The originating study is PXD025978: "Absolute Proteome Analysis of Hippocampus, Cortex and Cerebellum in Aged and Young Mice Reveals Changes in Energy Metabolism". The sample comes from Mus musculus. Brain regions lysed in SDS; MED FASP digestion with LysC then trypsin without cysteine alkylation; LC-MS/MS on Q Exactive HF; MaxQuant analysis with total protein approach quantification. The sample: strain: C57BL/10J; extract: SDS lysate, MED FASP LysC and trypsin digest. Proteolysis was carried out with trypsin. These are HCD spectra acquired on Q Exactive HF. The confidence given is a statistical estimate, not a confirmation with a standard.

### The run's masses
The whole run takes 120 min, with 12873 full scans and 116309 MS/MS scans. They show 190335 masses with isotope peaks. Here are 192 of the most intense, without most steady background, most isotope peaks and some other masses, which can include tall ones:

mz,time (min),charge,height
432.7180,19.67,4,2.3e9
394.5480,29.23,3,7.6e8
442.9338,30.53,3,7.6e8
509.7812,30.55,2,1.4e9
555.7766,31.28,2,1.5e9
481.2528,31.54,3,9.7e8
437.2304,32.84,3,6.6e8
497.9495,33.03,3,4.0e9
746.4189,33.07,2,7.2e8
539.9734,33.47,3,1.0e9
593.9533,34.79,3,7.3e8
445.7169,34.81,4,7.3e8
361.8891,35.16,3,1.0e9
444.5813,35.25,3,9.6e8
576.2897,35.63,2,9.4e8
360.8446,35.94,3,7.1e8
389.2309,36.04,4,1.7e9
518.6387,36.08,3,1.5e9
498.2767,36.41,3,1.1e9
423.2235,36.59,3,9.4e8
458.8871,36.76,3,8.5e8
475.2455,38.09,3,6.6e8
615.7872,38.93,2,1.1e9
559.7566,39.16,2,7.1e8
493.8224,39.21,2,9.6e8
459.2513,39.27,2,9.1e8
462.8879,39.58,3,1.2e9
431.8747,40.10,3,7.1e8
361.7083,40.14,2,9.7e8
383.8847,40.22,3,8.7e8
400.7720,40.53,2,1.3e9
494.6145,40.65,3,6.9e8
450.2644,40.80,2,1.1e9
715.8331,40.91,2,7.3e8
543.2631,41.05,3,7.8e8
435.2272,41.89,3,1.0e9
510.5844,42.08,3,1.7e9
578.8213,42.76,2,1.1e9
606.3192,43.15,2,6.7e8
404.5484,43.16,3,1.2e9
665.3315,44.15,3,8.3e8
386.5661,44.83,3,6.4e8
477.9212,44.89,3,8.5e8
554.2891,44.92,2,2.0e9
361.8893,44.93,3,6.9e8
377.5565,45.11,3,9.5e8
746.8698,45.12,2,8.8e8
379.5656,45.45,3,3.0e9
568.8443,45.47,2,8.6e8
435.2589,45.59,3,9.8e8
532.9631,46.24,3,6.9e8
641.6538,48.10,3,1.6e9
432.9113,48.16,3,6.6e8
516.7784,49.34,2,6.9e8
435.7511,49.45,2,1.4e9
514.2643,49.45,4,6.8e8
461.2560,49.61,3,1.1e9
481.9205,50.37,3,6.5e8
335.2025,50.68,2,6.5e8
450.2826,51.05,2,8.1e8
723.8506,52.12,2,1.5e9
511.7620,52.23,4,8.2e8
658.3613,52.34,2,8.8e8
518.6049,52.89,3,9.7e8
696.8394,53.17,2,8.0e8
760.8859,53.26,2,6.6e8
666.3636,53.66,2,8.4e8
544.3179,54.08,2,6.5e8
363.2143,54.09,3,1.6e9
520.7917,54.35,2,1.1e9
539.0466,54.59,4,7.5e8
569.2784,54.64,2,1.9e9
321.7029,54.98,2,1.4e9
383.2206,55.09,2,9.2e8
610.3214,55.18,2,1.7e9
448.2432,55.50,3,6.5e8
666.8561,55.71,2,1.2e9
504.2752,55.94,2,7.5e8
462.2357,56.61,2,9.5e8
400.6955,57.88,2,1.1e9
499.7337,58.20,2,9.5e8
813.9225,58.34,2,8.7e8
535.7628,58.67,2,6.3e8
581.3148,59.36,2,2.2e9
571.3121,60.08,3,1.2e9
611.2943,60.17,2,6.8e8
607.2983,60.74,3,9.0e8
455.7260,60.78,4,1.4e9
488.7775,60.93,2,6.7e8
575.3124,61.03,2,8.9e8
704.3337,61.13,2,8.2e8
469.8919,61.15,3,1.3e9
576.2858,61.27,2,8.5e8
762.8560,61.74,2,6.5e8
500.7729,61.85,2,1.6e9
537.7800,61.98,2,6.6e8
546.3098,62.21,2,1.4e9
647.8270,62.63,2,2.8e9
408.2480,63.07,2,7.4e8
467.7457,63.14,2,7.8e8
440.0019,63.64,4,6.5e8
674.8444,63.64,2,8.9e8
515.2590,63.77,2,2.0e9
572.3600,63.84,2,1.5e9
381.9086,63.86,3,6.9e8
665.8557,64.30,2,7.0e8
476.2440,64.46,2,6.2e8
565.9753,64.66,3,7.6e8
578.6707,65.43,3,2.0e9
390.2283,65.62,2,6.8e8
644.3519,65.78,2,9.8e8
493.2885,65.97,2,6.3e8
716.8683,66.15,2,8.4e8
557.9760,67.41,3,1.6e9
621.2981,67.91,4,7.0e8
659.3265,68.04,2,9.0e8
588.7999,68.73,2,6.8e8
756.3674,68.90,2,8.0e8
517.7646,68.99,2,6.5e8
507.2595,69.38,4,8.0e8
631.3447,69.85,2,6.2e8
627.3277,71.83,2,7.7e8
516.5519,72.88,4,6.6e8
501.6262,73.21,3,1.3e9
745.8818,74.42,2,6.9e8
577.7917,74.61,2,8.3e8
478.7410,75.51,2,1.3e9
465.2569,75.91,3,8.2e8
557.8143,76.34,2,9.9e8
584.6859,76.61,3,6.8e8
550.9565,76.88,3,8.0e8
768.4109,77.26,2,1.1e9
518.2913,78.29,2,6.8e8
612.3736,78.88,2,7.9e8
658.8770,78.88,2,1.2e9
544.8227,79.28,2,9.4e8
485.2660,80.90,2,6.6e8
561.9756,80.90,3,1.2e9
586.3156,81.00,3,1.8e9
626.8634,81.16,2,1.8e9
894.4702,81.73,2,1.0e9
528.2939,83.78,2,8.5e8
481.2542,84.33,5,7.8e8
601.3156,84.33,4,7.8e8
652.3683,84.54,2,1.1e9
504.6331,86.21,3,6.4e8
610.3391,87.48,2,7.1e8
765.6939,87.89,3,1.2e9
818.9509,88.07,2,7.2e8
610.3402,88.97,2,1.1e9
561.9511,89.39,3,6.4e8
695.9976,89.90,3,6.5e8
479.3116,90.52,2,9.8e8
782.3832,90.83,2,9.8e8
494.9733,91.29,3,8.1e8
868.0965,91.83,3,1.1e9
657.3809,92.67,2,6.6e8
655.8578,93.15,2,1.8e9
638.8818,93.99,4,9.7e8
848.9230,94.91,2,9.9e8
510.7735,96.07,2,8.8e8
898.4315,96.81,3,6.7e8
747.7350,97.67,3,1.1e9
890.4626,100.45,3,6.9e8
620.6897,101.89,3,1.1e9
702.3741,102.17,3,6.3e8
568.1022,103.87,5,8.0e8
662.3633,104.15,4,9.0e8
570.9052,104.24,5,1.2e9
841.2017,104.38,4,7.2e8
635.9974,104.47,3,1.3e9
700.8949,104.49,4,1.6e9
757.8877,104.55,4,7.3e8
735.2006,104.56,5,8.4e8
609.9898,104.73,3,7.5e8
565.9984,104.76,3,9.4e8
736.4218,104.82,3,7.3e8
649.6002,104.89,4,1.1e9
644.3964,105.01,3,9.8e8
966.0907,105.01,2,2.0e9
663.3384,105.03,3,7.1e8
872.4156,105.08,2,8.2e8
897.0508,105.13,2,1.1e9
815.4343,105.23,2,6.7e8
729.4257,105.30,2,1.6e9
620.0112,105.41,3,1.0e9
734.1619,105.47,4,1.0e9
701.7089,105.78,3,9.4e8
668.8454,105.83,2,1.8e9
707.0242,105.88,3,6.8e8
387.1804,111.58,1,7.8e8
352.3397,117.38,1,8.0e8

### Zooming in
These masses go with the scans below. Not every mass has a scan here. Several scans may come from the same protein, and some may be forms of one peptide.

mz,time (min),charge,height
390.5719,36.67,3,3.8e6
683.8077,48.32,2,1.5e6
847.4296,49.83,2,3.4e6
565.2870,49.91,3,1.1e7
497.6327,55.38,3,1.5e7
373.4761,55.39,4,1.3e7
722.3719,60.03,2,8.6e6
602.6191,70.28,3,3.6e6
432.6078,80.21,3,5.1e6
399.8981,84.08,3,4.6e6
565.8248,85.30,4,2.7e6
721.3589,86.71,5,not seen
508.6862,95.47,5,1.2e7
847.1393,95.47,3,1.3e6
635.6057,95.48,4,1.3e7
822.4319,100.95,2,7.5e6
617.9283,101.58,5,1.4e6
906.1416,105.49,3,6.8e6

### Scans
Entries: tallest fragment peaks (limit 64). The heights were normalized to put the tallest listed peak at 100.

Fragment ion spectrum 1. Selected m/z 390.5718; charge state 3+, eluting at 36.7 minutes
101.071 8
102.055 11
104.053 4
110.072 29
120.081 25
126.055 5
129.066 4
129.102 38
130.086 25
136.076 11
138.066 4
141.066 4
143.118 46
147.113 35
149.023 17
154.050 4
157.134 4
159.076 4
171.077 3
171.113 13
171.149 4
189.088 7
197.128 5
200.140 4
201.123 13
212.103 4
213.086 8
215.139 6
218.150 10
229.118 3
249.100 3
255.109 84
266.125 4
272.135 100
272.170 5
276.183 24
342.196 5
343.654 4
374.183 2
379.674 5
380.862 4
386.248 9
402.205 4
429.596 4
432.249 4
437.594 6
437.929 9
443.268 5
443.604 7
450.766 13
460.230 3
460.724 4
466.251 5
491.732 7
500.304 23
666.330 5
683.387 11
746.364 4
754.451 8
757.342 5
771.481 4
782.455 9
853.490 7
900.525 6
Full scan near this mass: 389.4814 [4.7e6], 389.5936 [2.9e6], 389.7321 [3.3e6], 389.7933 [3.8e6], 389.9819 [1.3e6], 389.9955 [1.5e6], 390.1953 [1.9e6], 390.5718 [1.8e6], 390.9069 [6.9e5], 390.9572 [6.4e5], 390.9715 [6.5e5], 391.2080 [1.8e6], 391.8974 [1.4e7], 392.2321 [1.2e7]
Ion assignments:
147.113 → y1 +K
218.150 → y2 +A
771.481 → y7
386.248 → y7^2
900.525 → y8 +E
450.766 → y8^2
500.304 → y9^2 +V
171.113 → b2 +AV
853.490 → b8
129.102 → y1-H2O
130.086 → y1-NH3
200.140 → y2-H2O
201.123 → y2-NH3
754.451 → y7-NH3
143.118 → a2
101.071 → imm(Q)
102.055 → imm(E)
Suggested sequence: AVVEGRLQVAK [99%]

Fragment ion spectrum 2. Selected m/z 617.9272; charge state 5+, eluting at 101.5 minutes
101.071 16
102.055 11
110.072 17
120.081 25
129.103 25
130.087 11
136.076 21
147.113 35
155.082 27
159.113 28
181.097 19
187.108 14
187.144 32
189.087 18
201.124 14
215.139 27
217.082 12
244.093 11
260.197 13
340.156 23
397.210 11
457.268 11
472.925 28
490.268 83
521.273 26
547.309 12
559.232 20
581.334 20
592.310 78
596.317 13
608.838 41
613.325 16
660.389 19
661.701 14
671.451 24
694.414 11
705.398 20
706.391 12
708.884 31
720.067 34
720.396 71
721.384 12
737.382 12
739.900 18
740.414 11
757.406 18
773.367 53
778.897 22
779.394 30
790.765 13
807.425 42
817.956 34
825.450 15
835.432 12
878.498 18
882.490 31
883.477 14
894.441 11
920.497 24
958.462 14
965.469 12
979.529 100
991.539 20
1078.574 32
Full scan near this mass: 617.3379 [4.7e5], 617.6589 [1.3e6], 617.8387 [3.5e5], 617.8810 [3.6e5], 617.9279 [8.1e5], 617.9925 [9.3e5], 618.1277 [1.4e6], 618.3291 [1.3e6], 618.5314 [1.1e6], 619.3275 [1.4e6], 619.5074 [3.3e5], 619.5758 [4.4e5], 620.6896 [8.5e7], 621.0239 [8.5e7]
Ion assignments: no ion series assigned
Suggested sequence: unknown

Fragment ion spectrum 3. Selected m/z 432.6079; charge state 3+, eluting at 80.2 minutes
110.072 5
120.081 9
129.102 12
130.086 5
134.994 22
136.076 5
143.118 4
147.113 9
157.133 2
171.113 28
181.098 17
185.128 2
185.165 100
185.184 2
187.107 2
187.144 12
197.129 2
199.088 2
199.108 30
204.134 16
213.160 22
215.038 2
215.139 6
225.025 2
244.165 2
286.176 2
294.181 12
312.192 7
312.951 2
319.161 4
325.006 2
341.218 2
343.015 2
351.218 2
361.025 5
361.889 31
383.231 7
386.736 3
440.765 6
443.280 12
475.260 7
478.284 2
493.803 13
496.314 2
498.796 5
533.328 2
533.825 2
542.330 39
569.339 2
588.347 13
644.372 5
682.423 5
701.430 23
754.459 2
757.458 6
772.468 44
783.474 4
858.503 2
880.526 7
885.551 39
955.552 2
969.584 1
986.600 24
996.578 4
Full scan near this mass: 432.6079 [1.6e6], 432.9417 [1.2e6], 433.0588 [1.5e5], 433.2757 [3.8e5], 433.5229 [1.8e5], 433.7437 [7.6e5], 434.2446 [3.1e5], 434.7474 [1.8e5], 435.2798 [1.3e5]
Ion assignments:
147.113 → y1 +K
204.134 → y2 +G
319.161 → y3 +D
475.260 → y4 +R
588.347 → y5 +L
701.430 → y6 +L
351.218 → y6^2
772.468 → y7 +A
386.736 → y7^2
885.551 → y8 +L
443.280 → y8^2
986.600 → y9 +T
493.803 → y9^2
542.330 → y10^2 +P
361.889 → y10^3
213.160 → b2 +VI
129.102 → y1-H2O
130.086 → y1-NH3
187.107 → y2-NH3
754.459 → y7-H2O
533.328 → y10-H2O^2
185.165 → a2
157.133 → int LA-CO
171.113 → int PT-CO
181.098 → int PT-H2O
185.128 → int LA
187.144 → int TL-CO
197.129 → int TL-H2O
199.108 → int PT
215.139 → int TL
286.176 → int TLA
294.181 → int IPT-H2O
312.192 → int IPT
383.231 → int PTLA
496.314 → int PTLAL
533.825 → y10-H2O^2 13C
Suggested sequence: VIPTLALLRDGK [99%]

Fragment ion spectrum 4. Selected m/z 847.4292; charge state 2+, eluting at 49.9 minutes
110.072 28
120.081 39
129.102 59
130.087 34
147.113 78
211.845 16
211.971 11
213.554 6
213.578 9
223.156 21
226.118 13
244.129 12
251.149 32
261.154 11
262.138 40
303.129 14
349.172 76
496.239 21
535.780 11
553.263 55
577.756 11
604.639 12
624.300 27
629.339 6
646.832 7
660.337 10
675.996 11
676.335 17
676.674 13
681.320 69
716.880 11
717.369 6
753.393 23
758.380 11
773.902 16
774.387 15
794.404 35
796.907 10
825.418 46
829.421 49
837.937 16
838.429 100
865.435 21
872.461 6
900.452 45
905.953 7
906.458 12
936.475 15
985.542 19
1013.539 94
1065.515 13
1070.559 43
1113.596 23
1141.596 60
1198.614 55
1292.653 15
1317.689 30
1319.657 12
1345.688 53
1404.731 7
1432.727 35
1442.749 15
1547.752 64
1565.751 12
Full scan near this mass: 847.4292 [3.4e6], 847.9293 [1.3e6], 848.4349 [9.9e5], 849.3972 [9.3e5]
Ion assignments:
147.113 → y1 +K
262.138 → y2 +D
349.172 → y3 +S
496.239 → y4 +F
553.263 → y5 +G
624.300 → y6 +A
681.320 → y7 +G
794.404 → y8 +L
865.435 → y9 +A
936.475 → y10 +A
1065.515 → y11 +E
1292.653 → y13 +AR
646.832 → y13^2
753.393 → y15^2 +NV
796.907 → y16^2 +S
303.129 → b3 +TSN
629.339 → b6 +VAR
758.380 → b7 +E
829.421 → b8 +A
900.452 → b9 +A
1013.539 → b10 +L
1070.559 → b11 +G
535.780 → b11^2
1141.596 → b12 +A
1198.614 → b13 +G
1345.688 → b14 +F
1432.727 → b15 +S
1547.752 → b16 +D
774.387 → b16^2
129.102 → y1-H2O
130.087 → y1-NH3
244.129 → y2-H2O
872.461 → a9
985.542 → a10
1113.596 → a12
1317.689 → a14
1404.731 → a15
838.429 → prec-H2O^2
120.081 → imm(F)
Suggested sequence: TSNVAREAALGAGFSDK [99%]

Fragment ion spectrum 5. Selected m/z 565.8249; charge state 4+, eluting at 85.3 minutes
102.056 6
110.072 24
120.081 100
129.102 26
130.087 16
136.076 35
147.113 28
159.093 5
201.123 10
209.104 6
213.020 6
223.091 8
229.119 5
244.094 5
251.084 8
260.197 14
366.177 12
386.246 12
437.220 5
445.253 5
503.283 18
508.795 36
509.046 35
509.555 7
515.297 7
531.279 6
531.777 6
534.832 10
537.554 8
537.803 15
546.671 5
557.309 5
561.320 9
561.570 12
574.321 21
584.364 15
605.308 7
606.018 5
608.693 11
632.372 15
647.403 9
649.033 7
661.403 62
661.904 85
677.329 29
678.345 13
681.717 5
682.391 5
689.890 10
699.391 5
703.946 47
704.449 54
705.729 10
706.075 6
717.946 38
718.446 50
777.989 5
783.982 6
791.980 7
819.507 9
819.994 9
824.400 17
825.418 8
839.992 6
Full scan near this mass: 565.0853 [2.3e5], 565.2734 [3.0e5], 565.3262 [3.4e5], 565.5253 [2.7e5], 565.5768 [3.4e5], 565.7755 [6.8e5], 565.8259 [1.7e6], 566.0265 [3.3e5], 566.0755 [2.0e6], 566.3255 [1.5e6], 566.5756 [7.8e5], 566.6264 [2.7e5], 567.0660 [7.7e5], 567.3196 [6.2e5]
Ion assignments:
147.113 → y1 +K
386.246 → y7^2
783.982 → y15^2
819.507 → y16^2 +A
546.671 → y16^3
608.693 → y17^3 +W
632.372 → y18^3 +A
508.795 → y19^4 +H
537.554 → y20^4 +D
229.119 → b2 +LD
366.177 → b3 +H
437.220 → b4 +A
606.018 → b17^3
681.717 → b19^3 +QV
129.102 → y1-H2O
130.087 → y1-NH3
201.123 → a2
561.320 → prec-H2O^4
561.570 → prec-NH3^4
102.056 → imm(E)
110.072 → imm(H)
159.093 → imm(W)
509.046 → y19^4 13C
537.803 → y20^4 13C
Suggested sequence: LDHAWAGIARAVVEGRLQVAK [90%]

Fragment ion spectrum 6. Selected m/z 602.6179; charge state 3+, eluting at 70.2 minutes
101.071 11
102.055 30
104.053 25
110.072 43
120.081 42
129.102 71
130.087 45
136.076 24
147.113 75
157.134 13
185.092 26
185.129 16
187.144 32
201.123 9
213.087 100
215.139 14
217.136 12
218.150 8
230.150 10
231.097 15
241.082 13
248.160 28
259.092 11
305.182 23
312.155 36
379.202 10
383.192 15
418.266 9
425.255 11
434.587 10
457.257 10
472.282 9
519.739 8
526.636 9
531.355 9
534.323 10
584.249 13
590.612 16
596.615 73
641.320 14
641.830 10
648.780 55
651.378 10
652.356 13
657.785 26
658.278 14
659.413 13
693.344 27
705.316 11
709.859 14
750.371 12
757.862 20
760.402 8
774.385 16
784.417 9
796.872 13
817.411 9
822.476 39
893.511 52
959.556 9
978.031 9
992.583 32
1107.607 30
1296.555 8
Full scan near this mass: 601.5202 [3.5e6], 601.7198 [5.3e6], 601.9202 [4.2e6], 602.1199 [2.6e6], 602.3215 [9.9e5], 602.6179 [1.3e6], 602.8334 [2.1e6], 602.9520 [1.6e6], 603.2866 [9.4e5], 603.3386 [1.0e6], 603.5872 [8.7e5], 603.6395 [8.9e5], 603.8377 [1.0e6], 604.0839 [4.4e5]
Ion assignments:
147.113 → y1 +K
248.160 → y2 +T
379.202 → y3 +M
750.371 → y6 +EEI
709.859 → y11^2
774.385 → y12^2 +E
259.092 → b2 +EE
657.785 → b10^2
129.102 → y1-H2O
130.087 → y1-NH3
230.150 → y2-H2O
241.082 → b2-H2O
519.739 → b8-H2O^2
1296.555 → b10-H2O
648.780 → b10-H2O^2
705.316 → b11-H2O^2
102.055 → a1
231.097 → a2
596.615 → prec-H2O^3
104.053 → imm(M)
110.072 → imm(H)
120.081 → imm(F)
Suggested sequence: EEEHDRFLEEIMTK [99%]

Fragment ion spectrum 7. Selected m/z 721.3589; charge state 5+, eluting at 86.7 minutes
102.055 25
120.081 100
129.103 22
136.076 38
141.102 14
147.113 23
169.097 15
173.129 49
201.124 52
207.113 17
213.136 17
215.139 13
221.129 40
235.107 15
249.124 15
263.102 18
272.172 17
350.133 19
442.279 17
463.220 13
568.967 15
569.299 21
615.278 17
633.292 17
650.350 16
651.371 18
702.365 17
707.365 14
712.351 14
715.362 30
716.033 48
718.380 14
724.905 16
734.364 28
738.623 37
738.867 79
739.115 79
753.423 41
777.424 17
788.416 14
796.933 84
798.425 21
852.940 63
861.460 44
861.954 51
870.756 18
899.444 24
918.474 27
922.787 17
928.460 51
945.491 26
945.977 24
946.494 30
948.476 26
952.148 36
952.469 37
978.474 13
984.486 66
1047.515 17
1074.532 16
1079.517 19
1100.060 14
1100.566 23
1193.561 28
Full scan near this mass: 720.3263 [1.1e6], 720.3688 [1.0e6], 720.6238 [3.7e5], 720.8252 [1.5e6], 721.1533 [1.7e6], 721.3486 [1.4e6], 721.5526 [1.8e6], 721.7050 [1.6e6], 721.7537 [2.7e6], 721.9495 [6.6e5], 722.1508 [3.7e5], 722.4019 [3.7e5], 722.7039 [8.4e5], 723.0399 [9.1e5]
Ion assignments:
147.113 → y1 +K
651.371 → y11^2
724.905 → y12^2 +F
753.423 → y13^2 +G
796.933 → y14^2 +S
861.460 → y15^2 +E
946.494 → y17^2 +GL
1100.060 → y20^2 +SGY
899.444 → y25^3
928.460 → y26^3 +S
952.148 → y27^3 +A
984.486 → y28^3 +P
201.124 → b2 +LS
463.220 → b4 +FD
129.103 → y1-H2O
788.416 → y14-NH3^2
852.940 → y15-NH3^2
633.292 → b6-H2O
173.129 → a2
141.102 → int PA-CO
169.097 → int PA
207.113 → int SF-CO
215.139 → int TI
235.107 → int SF
263.102 → int FD
350.133 → int SFD
102.055 → imm(E)
120.081 → imm(F)
136.076 → imm(Y)
861.954 → y15^2 13C
1100.566 → y20^2 13C
Suggested sequence: LSFDSTPASSTDGHSGYGLESGFCTISRLPRVEK at M+1 [90%]

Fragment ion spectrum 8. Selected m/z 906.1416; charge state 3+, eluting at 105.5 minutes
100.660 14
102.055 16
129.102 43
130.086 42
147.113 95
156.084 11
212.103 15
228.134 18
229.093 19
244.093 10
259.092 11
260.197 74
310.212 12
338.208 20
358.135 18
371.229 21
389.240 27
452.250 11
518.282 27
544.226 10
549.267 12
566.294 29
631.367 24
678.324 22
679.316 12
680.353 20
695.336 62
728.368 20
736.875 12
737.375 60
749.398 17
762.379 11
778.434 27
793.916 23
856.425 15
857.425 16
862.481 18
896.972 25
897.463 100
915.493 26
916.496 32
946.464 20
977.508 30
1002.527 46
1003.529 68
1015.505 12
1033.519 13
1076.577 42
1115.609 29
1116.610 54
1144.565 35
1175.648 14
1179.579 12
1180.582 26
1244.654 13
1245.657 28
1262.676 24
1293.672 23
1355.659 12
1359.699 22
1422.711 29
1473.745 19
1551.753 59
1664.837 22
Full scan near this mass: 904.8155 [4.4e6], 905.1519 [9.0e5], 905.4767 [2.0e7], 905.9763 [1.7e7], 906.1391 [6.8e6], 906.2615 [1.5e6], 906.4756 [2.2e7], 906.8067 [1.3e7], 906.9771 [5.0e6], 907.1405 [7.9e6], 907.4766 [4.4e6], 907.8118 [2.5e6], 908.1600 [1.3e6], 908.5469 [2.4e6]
Ion assignments: no ion series assigned
Suggested sequence: unassigned

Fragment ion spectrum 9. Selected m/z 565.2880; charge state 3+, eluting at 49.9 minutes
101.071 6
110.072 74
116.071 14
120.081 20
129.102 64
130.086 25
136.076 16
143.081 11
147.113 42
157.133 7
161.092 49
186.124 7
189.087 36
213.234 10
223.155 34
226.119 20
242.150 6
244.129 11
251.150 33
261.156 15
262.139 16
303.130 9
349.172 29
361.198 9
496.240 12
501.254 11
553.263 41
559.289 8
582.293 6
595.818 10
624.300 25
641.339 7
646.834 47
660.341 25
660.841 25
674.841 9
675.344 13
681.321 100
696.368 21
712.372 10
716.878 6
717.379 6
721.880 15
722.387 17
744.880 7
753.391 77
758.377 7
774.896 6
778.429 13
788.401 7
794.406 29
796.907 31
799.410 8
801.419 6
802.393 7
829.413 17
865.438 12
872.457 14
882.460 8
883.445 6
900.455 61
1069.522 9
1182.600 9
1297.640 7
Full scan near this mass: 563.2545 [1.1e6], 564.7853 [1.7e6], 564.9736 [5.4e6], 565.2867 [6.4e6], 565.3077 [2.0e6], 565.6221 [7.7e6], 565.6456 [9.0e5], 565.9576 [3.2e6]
Same neutral mass as scan 4, at another charge and at about the same time. The peaks in common include that scan's y5, y6, y7, y8, y9, y13^2, y15^2 and y16^2.
Ion assignments:
147.113 → y1 +K
262.139 → y2 +D
349.172 → y3 +S
496.240 → y4 +F
553.263 → y5 +G
624.300 → y6 +A
681.321 → y7 +G
794.406 → y8 +L
865.438 → y9 +A
646.834 → y13^2
696.368 → y14^2 +V
753.391 → y15^2 +N
796.907 → y16^2 +S
189.087 → b2 +TS
303.130 → b3 +N
758.377 → b7
829.413 → b8 +A
900.455 → b9 +A
129.102 → y1-H2O
130.086 → y1-NH3
244.129 → y2-H2O
744.880 → y15-NH3^2
161.092 → a2
801.419 → a8
872.457 → a9
559.289 → prec-H2O^3
143.081 → int AA
242.150 → int ALG
120.081 → imm(F)
Suggested sequence: TSNVAREAALGAGFSDK [99%]

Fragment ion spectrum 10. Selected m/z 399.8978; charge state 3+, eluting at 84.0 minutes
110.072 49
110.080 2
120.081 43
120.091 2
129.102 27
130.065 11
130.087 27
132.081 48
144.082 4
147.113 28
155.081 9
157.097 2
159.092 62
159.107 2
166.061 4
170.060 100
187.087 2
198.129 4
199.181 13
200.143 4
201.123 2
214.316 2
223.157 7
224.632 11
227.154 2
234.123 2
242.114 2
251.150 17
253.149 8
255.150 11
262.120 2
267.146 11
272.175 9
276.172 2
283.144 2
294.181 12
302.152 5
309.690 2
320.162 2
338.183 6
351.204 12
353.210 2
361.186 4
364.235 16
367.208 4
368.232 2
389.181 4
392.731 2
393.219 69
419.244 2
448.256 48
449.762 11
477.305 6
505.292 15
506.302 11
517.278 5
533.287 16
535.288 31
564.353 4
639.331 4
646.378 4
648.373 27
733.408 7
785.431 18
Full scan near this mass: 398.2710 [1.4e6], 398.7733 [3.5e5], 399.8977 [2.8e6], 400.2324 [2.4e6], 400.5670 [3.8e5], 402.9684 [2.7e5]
Ion assignments:
147.113 → y1 +K
294.181 → y2 +F
351.204 → y3 +G
448.256 → y4 +P
224.632 → y4^2
535.288 → y5 +S
648.373 → y6 +L
785.431 → y7 +H
393.219 → y7^2
449.762 → y8^2 +I
506.302 → y9^2 +L
129.102 → y1-H2O
130.087 → y1-NH3
276.172 → y2-H2O
517.278 → y5-H2O
272.175 → a2
155.081 → int PG
201.123 → int LS
223.157 → int IH-CO
242.114 → int SPG
251.150 → int IH
302.152 → int PGF
338.183 → int HLS
364.235 → int LIH
389.181 → int SPGF
110.072 → imm(H)
120.081 → imm(F)
159.092 → imm(W)
Suggested sequence: WLIHLSPGFK [99%]

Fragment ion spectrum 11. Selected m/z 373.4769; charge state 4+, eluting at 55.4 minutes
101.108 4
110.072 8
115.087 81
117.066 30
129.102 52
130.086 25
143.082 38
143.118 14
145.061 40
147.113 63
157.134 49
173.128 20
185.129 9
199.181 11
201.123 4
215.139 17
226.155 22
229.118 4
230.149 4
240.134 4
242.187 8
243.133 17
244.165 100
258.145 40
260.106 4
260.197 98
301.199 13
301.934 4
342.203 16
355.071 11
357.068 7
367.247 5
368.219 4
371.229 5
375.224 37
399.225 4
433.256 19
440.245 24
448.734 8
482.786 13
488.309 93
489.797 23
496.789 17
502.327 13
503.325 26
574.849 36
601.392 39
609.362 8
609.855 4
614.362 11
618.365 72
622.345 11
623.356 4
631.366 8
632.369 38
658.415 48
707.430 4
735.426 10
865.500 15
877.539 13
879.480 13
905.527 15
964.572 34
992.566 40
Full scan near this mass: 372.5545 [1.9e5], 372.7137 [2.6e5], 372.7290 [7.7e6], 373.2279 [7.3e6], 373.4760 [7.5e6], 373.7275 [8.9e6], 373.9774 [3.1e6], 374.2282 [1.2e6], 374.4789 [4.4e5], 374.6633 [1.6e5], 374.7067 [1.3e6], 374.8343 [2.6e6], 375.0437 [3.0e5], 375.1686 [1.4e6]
Ion assignments:
147.113 → y1 +K
244.165 → y2 +P
865.500 → y7
433.256 → y7^2
489.797 → y8^2 +L
574.849 → y10^2 +GL
618.365 → y11^2 +S
143.082 → b2 +AA
129.102 → y1-H2O
130.086 → y1-NH3
226.155 → y2-H2O
609.362 → y11-H2O^2
609.855 → y11-NH3^2
115.087 → a2
240.134 → int LSG-H2O
258.145 → int LSG
371.229 → int LSGL
101.108 → imm(K)
110.072 → imm(H)
Suggested sequence: AALSGLLHRTNIPK [99%]

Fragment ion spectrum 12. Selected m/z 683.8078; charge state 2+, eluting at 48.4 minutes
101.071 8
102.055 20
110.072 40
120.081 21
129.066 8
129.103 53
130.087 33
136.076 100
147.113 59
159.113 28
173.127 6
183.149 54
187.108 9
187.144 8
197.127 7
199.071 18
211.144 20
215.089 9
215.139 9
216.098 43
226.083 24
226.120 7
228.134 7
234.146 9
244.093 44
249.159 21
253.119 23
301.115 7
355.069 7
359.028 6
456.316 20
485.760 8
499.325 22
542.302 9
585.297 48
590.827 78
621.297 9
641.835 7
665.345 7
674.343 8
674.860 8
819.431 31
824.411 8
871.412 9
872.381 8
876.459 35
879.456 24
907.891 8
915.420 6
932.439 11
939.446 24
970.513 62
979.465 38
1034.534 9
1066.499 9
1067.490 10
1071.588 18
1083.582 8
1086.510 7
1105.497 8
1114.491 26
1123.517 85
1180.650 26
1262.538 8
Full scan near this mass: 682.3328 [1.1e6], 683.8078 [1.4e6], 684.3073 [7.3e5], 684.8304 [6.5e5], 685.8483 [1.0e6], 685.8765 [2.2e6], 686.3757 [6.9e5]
Ion assignments:
253.119 → y2 +YA
819.431 → y7
876.459 → y8 +G
979.465 → y9 +C
1066.499 → y10 +S
1123.517 → y11 +G
244.093 → b2 +NE
301.115 → b3 +G
1114.491 → b11
1105.497 → y11-H2O
226.083 → b2-H2O
216.098 → a2
226.120 → int GPA
102.055 → imm(E)
136.076 → imm(Y)
Suggested sequence: NEGSCGPARIEYA [99%]

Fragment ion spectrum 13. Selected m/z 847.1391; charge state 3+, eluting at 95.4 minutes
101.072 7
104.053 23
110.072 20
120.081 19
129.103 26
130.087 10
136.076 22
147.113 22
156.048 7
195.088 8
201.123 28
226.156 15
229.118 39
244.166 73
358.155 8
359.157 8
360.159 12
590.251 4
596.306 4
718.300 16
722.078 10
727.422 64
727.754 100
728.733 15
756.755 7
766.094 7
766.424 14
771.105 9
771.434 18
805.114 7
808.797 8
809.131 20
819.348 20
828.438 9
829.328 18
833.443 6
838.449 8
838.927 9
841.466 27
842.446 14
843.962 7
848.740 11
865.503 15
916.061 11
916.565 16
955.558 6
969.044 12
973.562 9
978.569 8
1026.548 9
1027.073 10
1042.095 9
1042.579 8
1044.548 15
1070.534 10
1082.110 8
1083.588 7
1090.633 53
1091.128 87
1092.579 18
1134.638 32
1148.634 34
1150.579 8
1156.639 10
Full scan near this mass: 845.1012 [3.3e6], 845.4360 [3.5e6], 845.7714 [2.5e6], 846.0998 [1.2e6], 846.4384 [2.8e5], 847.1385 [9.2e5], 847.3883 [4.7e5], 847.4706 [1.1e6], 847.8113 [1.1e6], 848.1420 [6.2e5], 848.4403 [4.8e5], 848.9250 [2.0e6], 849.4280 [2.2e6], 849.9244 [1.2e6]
Against scan 11, the neutral mass is about 1048.52 Da heavier. Recurring here: that scan's y1, y2 and y7.
Ion assignments:
147.113 → y1 +K
244.166 → y2 +P
865.503 → y7
978.569 → y8 +L
916.061 → y17^2
973.562 → y18^2 +D
1042.095 → y19^2 +H
1090.633 → y20^2 +P
727.422 → y20^3
771.105 → y21^3 +M
808.797 → y22^3 +L
229.118 → b2 +DL
360.159 → b3 +M
596.306 → b11^2
1148.634 → b21^2
129.103 → y1-H2O
130.087 → y1-NH3
226.156 → y2-H2O
1082.110 → y20-NH3^2
1026.548 → b19-NH3^2
201.123 → a2
841.466 → prec-NH3^3
104.053 → imm(M)
110.072 → imm(H)
727.754 → y20^3 13C
771.434 → y21^3 13C
809.131 → y22^3 13C
916.565 → y17^2 13C
1091.128 → y20^2 13C
Suggested sequence: DLMPHDLARAALSGLLHRTNIPK [90%]

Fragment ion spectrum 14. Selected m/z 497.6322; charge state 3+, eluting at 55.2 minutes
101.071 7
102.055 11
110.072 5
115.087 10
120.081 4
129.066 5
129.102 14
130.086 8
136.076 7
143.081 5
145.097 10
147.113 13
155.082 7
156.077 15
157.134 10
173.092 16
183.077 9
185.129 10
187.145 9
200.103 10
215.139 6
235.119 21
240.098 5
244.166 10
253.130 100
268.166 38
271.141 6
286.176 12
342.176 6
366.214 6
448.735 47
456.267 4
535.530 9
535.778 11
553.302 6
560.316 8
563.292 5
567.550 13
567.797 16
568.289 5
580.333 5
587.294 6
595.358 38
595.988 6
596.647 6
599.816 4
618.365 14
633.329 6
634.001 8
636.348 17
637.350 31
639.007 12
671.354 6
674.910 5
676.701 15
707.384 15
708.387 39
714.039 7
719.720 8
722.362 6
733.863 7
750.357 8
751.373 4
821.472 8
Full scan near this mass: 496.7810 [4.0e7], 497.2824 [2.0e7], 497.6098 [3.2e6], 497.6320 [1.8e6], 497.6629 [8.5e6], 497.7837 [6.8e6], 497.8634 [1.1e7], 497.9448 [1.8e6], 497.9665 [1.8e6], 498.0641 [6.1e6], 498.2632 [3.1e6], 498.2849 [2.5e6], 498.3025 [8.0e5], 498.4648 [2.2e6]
The same neutral mass as scan 11, at another charge and at about the same time. The peaks in common include that scan's b2, y1, y2 and y11^2.
Ion assignments:
147.113 → y1 +K
244.166 → y2 +P
618.365 → y11^2
674.910 → y12^2 +L
143.081 → b2 +AA
129.102 → y1-H2O
130.086 → y1-NH3
115.087 → a2
110.072 → imm(H)
Suggested sequence: AALSGLLHRTNIPK [90%]

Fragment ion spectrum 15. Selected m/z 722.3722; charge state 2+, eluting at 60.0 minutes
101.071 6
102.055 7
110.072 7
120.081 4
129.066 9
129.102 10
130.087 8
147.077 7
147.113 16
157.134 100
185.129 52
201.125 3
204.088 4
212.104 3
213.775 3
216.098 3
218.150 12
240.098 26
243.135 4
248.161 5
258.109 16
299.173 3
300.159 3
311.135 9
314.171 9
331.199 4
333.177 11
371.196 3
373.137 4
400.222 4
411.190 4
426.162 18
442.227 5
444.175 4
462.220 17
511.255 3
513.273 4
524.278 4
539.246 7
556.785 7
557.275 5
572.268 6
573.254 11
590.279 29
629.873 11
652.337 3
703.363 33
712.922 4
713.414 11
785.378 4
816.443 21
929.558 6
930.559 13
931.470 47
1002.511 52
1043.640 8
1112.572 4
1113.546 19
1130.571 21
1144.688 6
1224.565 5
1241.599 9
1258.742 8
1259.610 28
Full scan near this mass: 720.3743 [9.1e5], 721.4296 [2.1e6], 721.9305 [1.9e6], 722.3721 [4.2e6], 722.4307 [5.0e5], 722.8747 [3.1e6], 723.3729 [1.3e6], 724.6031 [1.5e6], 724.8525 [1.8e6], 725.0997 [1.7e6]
Ion assignments:
147.113 → y1 +K
218.150 → y2 +A
333.177 → y3 +D
462.220 → y4 +E
590.279 → y5 +Q
703.363 → y6 +L
816.443 → y7 +L
931.470 → y8 +D
1002.511 → y9 +A
1130.571 → y10 +Q
1259.610 → y11 +E
185.129 → b2 +AI
314.171 → b3 +E
442.227 → b4 +Q
129.102 → y1-H2O
130.087 → y1-NH3
201.125 → y2-NH3
572.268 → y5-H2O
573.254 → y5-NH3
1113.546 → y10-NH3
556.785 → y10-H2O^2
557.275 → y10-NH3^2
1241.599 → y11-H2O
157.134 → a2
240.098 → int EQ-H2O
243.135 → int IE
258.109 → int EQ
373.137 → int QED
444.175 → int EQAD
101.071 → imm(Q)
102.055 → imm(E)
Suggested sequence: AIEQADLLQEDAK [99%]

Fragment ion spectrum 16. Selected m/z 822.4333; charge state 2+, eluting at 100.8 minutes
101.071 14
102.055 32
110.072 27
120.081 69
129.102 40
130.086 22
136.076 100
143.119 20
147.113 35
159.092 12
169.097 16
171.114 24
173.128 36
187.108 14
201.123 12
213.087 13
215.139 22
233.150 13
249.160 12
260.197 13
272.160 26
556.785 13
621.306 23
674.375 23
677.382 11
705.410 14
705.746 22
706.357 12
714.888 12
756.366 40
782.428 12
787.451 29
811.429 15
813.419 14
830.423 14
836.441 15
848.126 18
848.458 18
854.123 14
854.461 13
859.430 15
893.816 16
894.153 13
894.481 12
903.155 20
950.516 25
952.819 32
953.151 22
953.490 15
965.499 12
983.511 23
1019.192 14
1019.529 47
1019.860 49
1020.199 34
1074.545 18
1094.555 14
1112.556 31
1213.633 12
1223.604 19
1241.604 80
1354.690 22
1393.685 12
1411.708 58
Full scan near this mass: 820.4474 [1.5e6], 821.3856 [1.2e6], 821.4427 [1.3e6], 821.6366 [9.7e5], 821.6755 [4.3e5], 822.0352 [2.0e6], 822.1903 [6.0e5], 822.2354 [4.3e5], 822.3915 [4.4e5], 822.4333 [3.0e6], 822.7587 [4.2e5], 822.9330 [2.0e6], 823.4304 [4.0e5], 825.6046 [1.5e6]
Ion assignments:
233.150 → y2 +LT
983.511 → b9
1112.556 → b10 +E
556.785 → b10^2
1241.604 → b11 +E
621.306 → b11^2
1354.690 → b12 +I
1411.708 → b13 +G
706.357 → b13^2
215.139 → y2-H2O
272.160 → y3-H2O
965.499 → b9-H2O
1094.555 → b10-H2O
1223.604 → b11-H2O
1393.685 → b13-H2O
102.055 → a1
813.419 → prec-H2O^2
Suggested sequence: EAETPRSVLEEIGLT [70%]

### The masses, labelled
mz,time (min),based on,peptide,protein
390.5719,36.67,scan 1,AVVEGRLQVAK,Bles03
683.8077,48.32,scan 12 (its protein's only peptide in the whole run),NEGSCGPARIEYA,Stard7 (rests on one peptide)
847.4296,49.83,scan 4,TSNVAREAALGAGFSDK,Hadhb
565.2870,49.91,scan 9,TSNVAREAALGAGFSDK,Hadhb
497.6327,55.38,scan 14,AALSGLLHRTNIPK,Hadhb
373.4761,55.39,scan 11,AALSGLLHRTNIPK,Hadhb
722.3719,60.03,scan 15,AIEQADLLQEDAK,Ap1s2
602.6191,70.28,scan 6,EEEHDRFLEEIMTK,Impdh2
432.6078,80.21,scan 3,VIPTLALLRDGK,Txndc9
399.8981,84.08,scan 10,WLIHLSPGFK,Bles03
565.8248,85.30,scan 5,LDHAWAGIARAVVEGRLQVAK,Bles03
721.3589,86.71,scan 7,LSFDSTPASSTDGHSGYGLESGFCTISRLPRVEK at M+1,Cdc42ep1
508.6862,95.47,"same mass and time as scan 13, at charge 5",DLMPHDLARAALSGLLHRTNIPK,Hadhb
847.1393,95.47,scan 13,DLMPHDLARAALSGLLHRTNIPK,Hadhb
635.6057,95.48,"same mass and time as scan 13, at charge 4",DLMPHDLARAALSGLLHRTNIPK,Hadhb
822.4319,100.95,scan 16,EAETPRSVLEEIGLT (uncertain),"Ap1s2, if the peptide is right"
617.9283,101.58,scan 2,no label,-
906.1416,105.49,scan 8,no label,-

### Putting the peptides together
- Scans 1, 5 and 10: 3 peptides of UPF0696 protein C11orf68 homolog (Bles03, Q8VD62). These scans cover residues 176-206 of its 298 residues.
- Scans 4, 9, 11, 13 and 14: 3 peptides of Trifunctional enzyme subunit beta, mitochondrial (Hadhb, Q99JY0). These scans cover residues 74-96 and 113-129 of its 475 residues.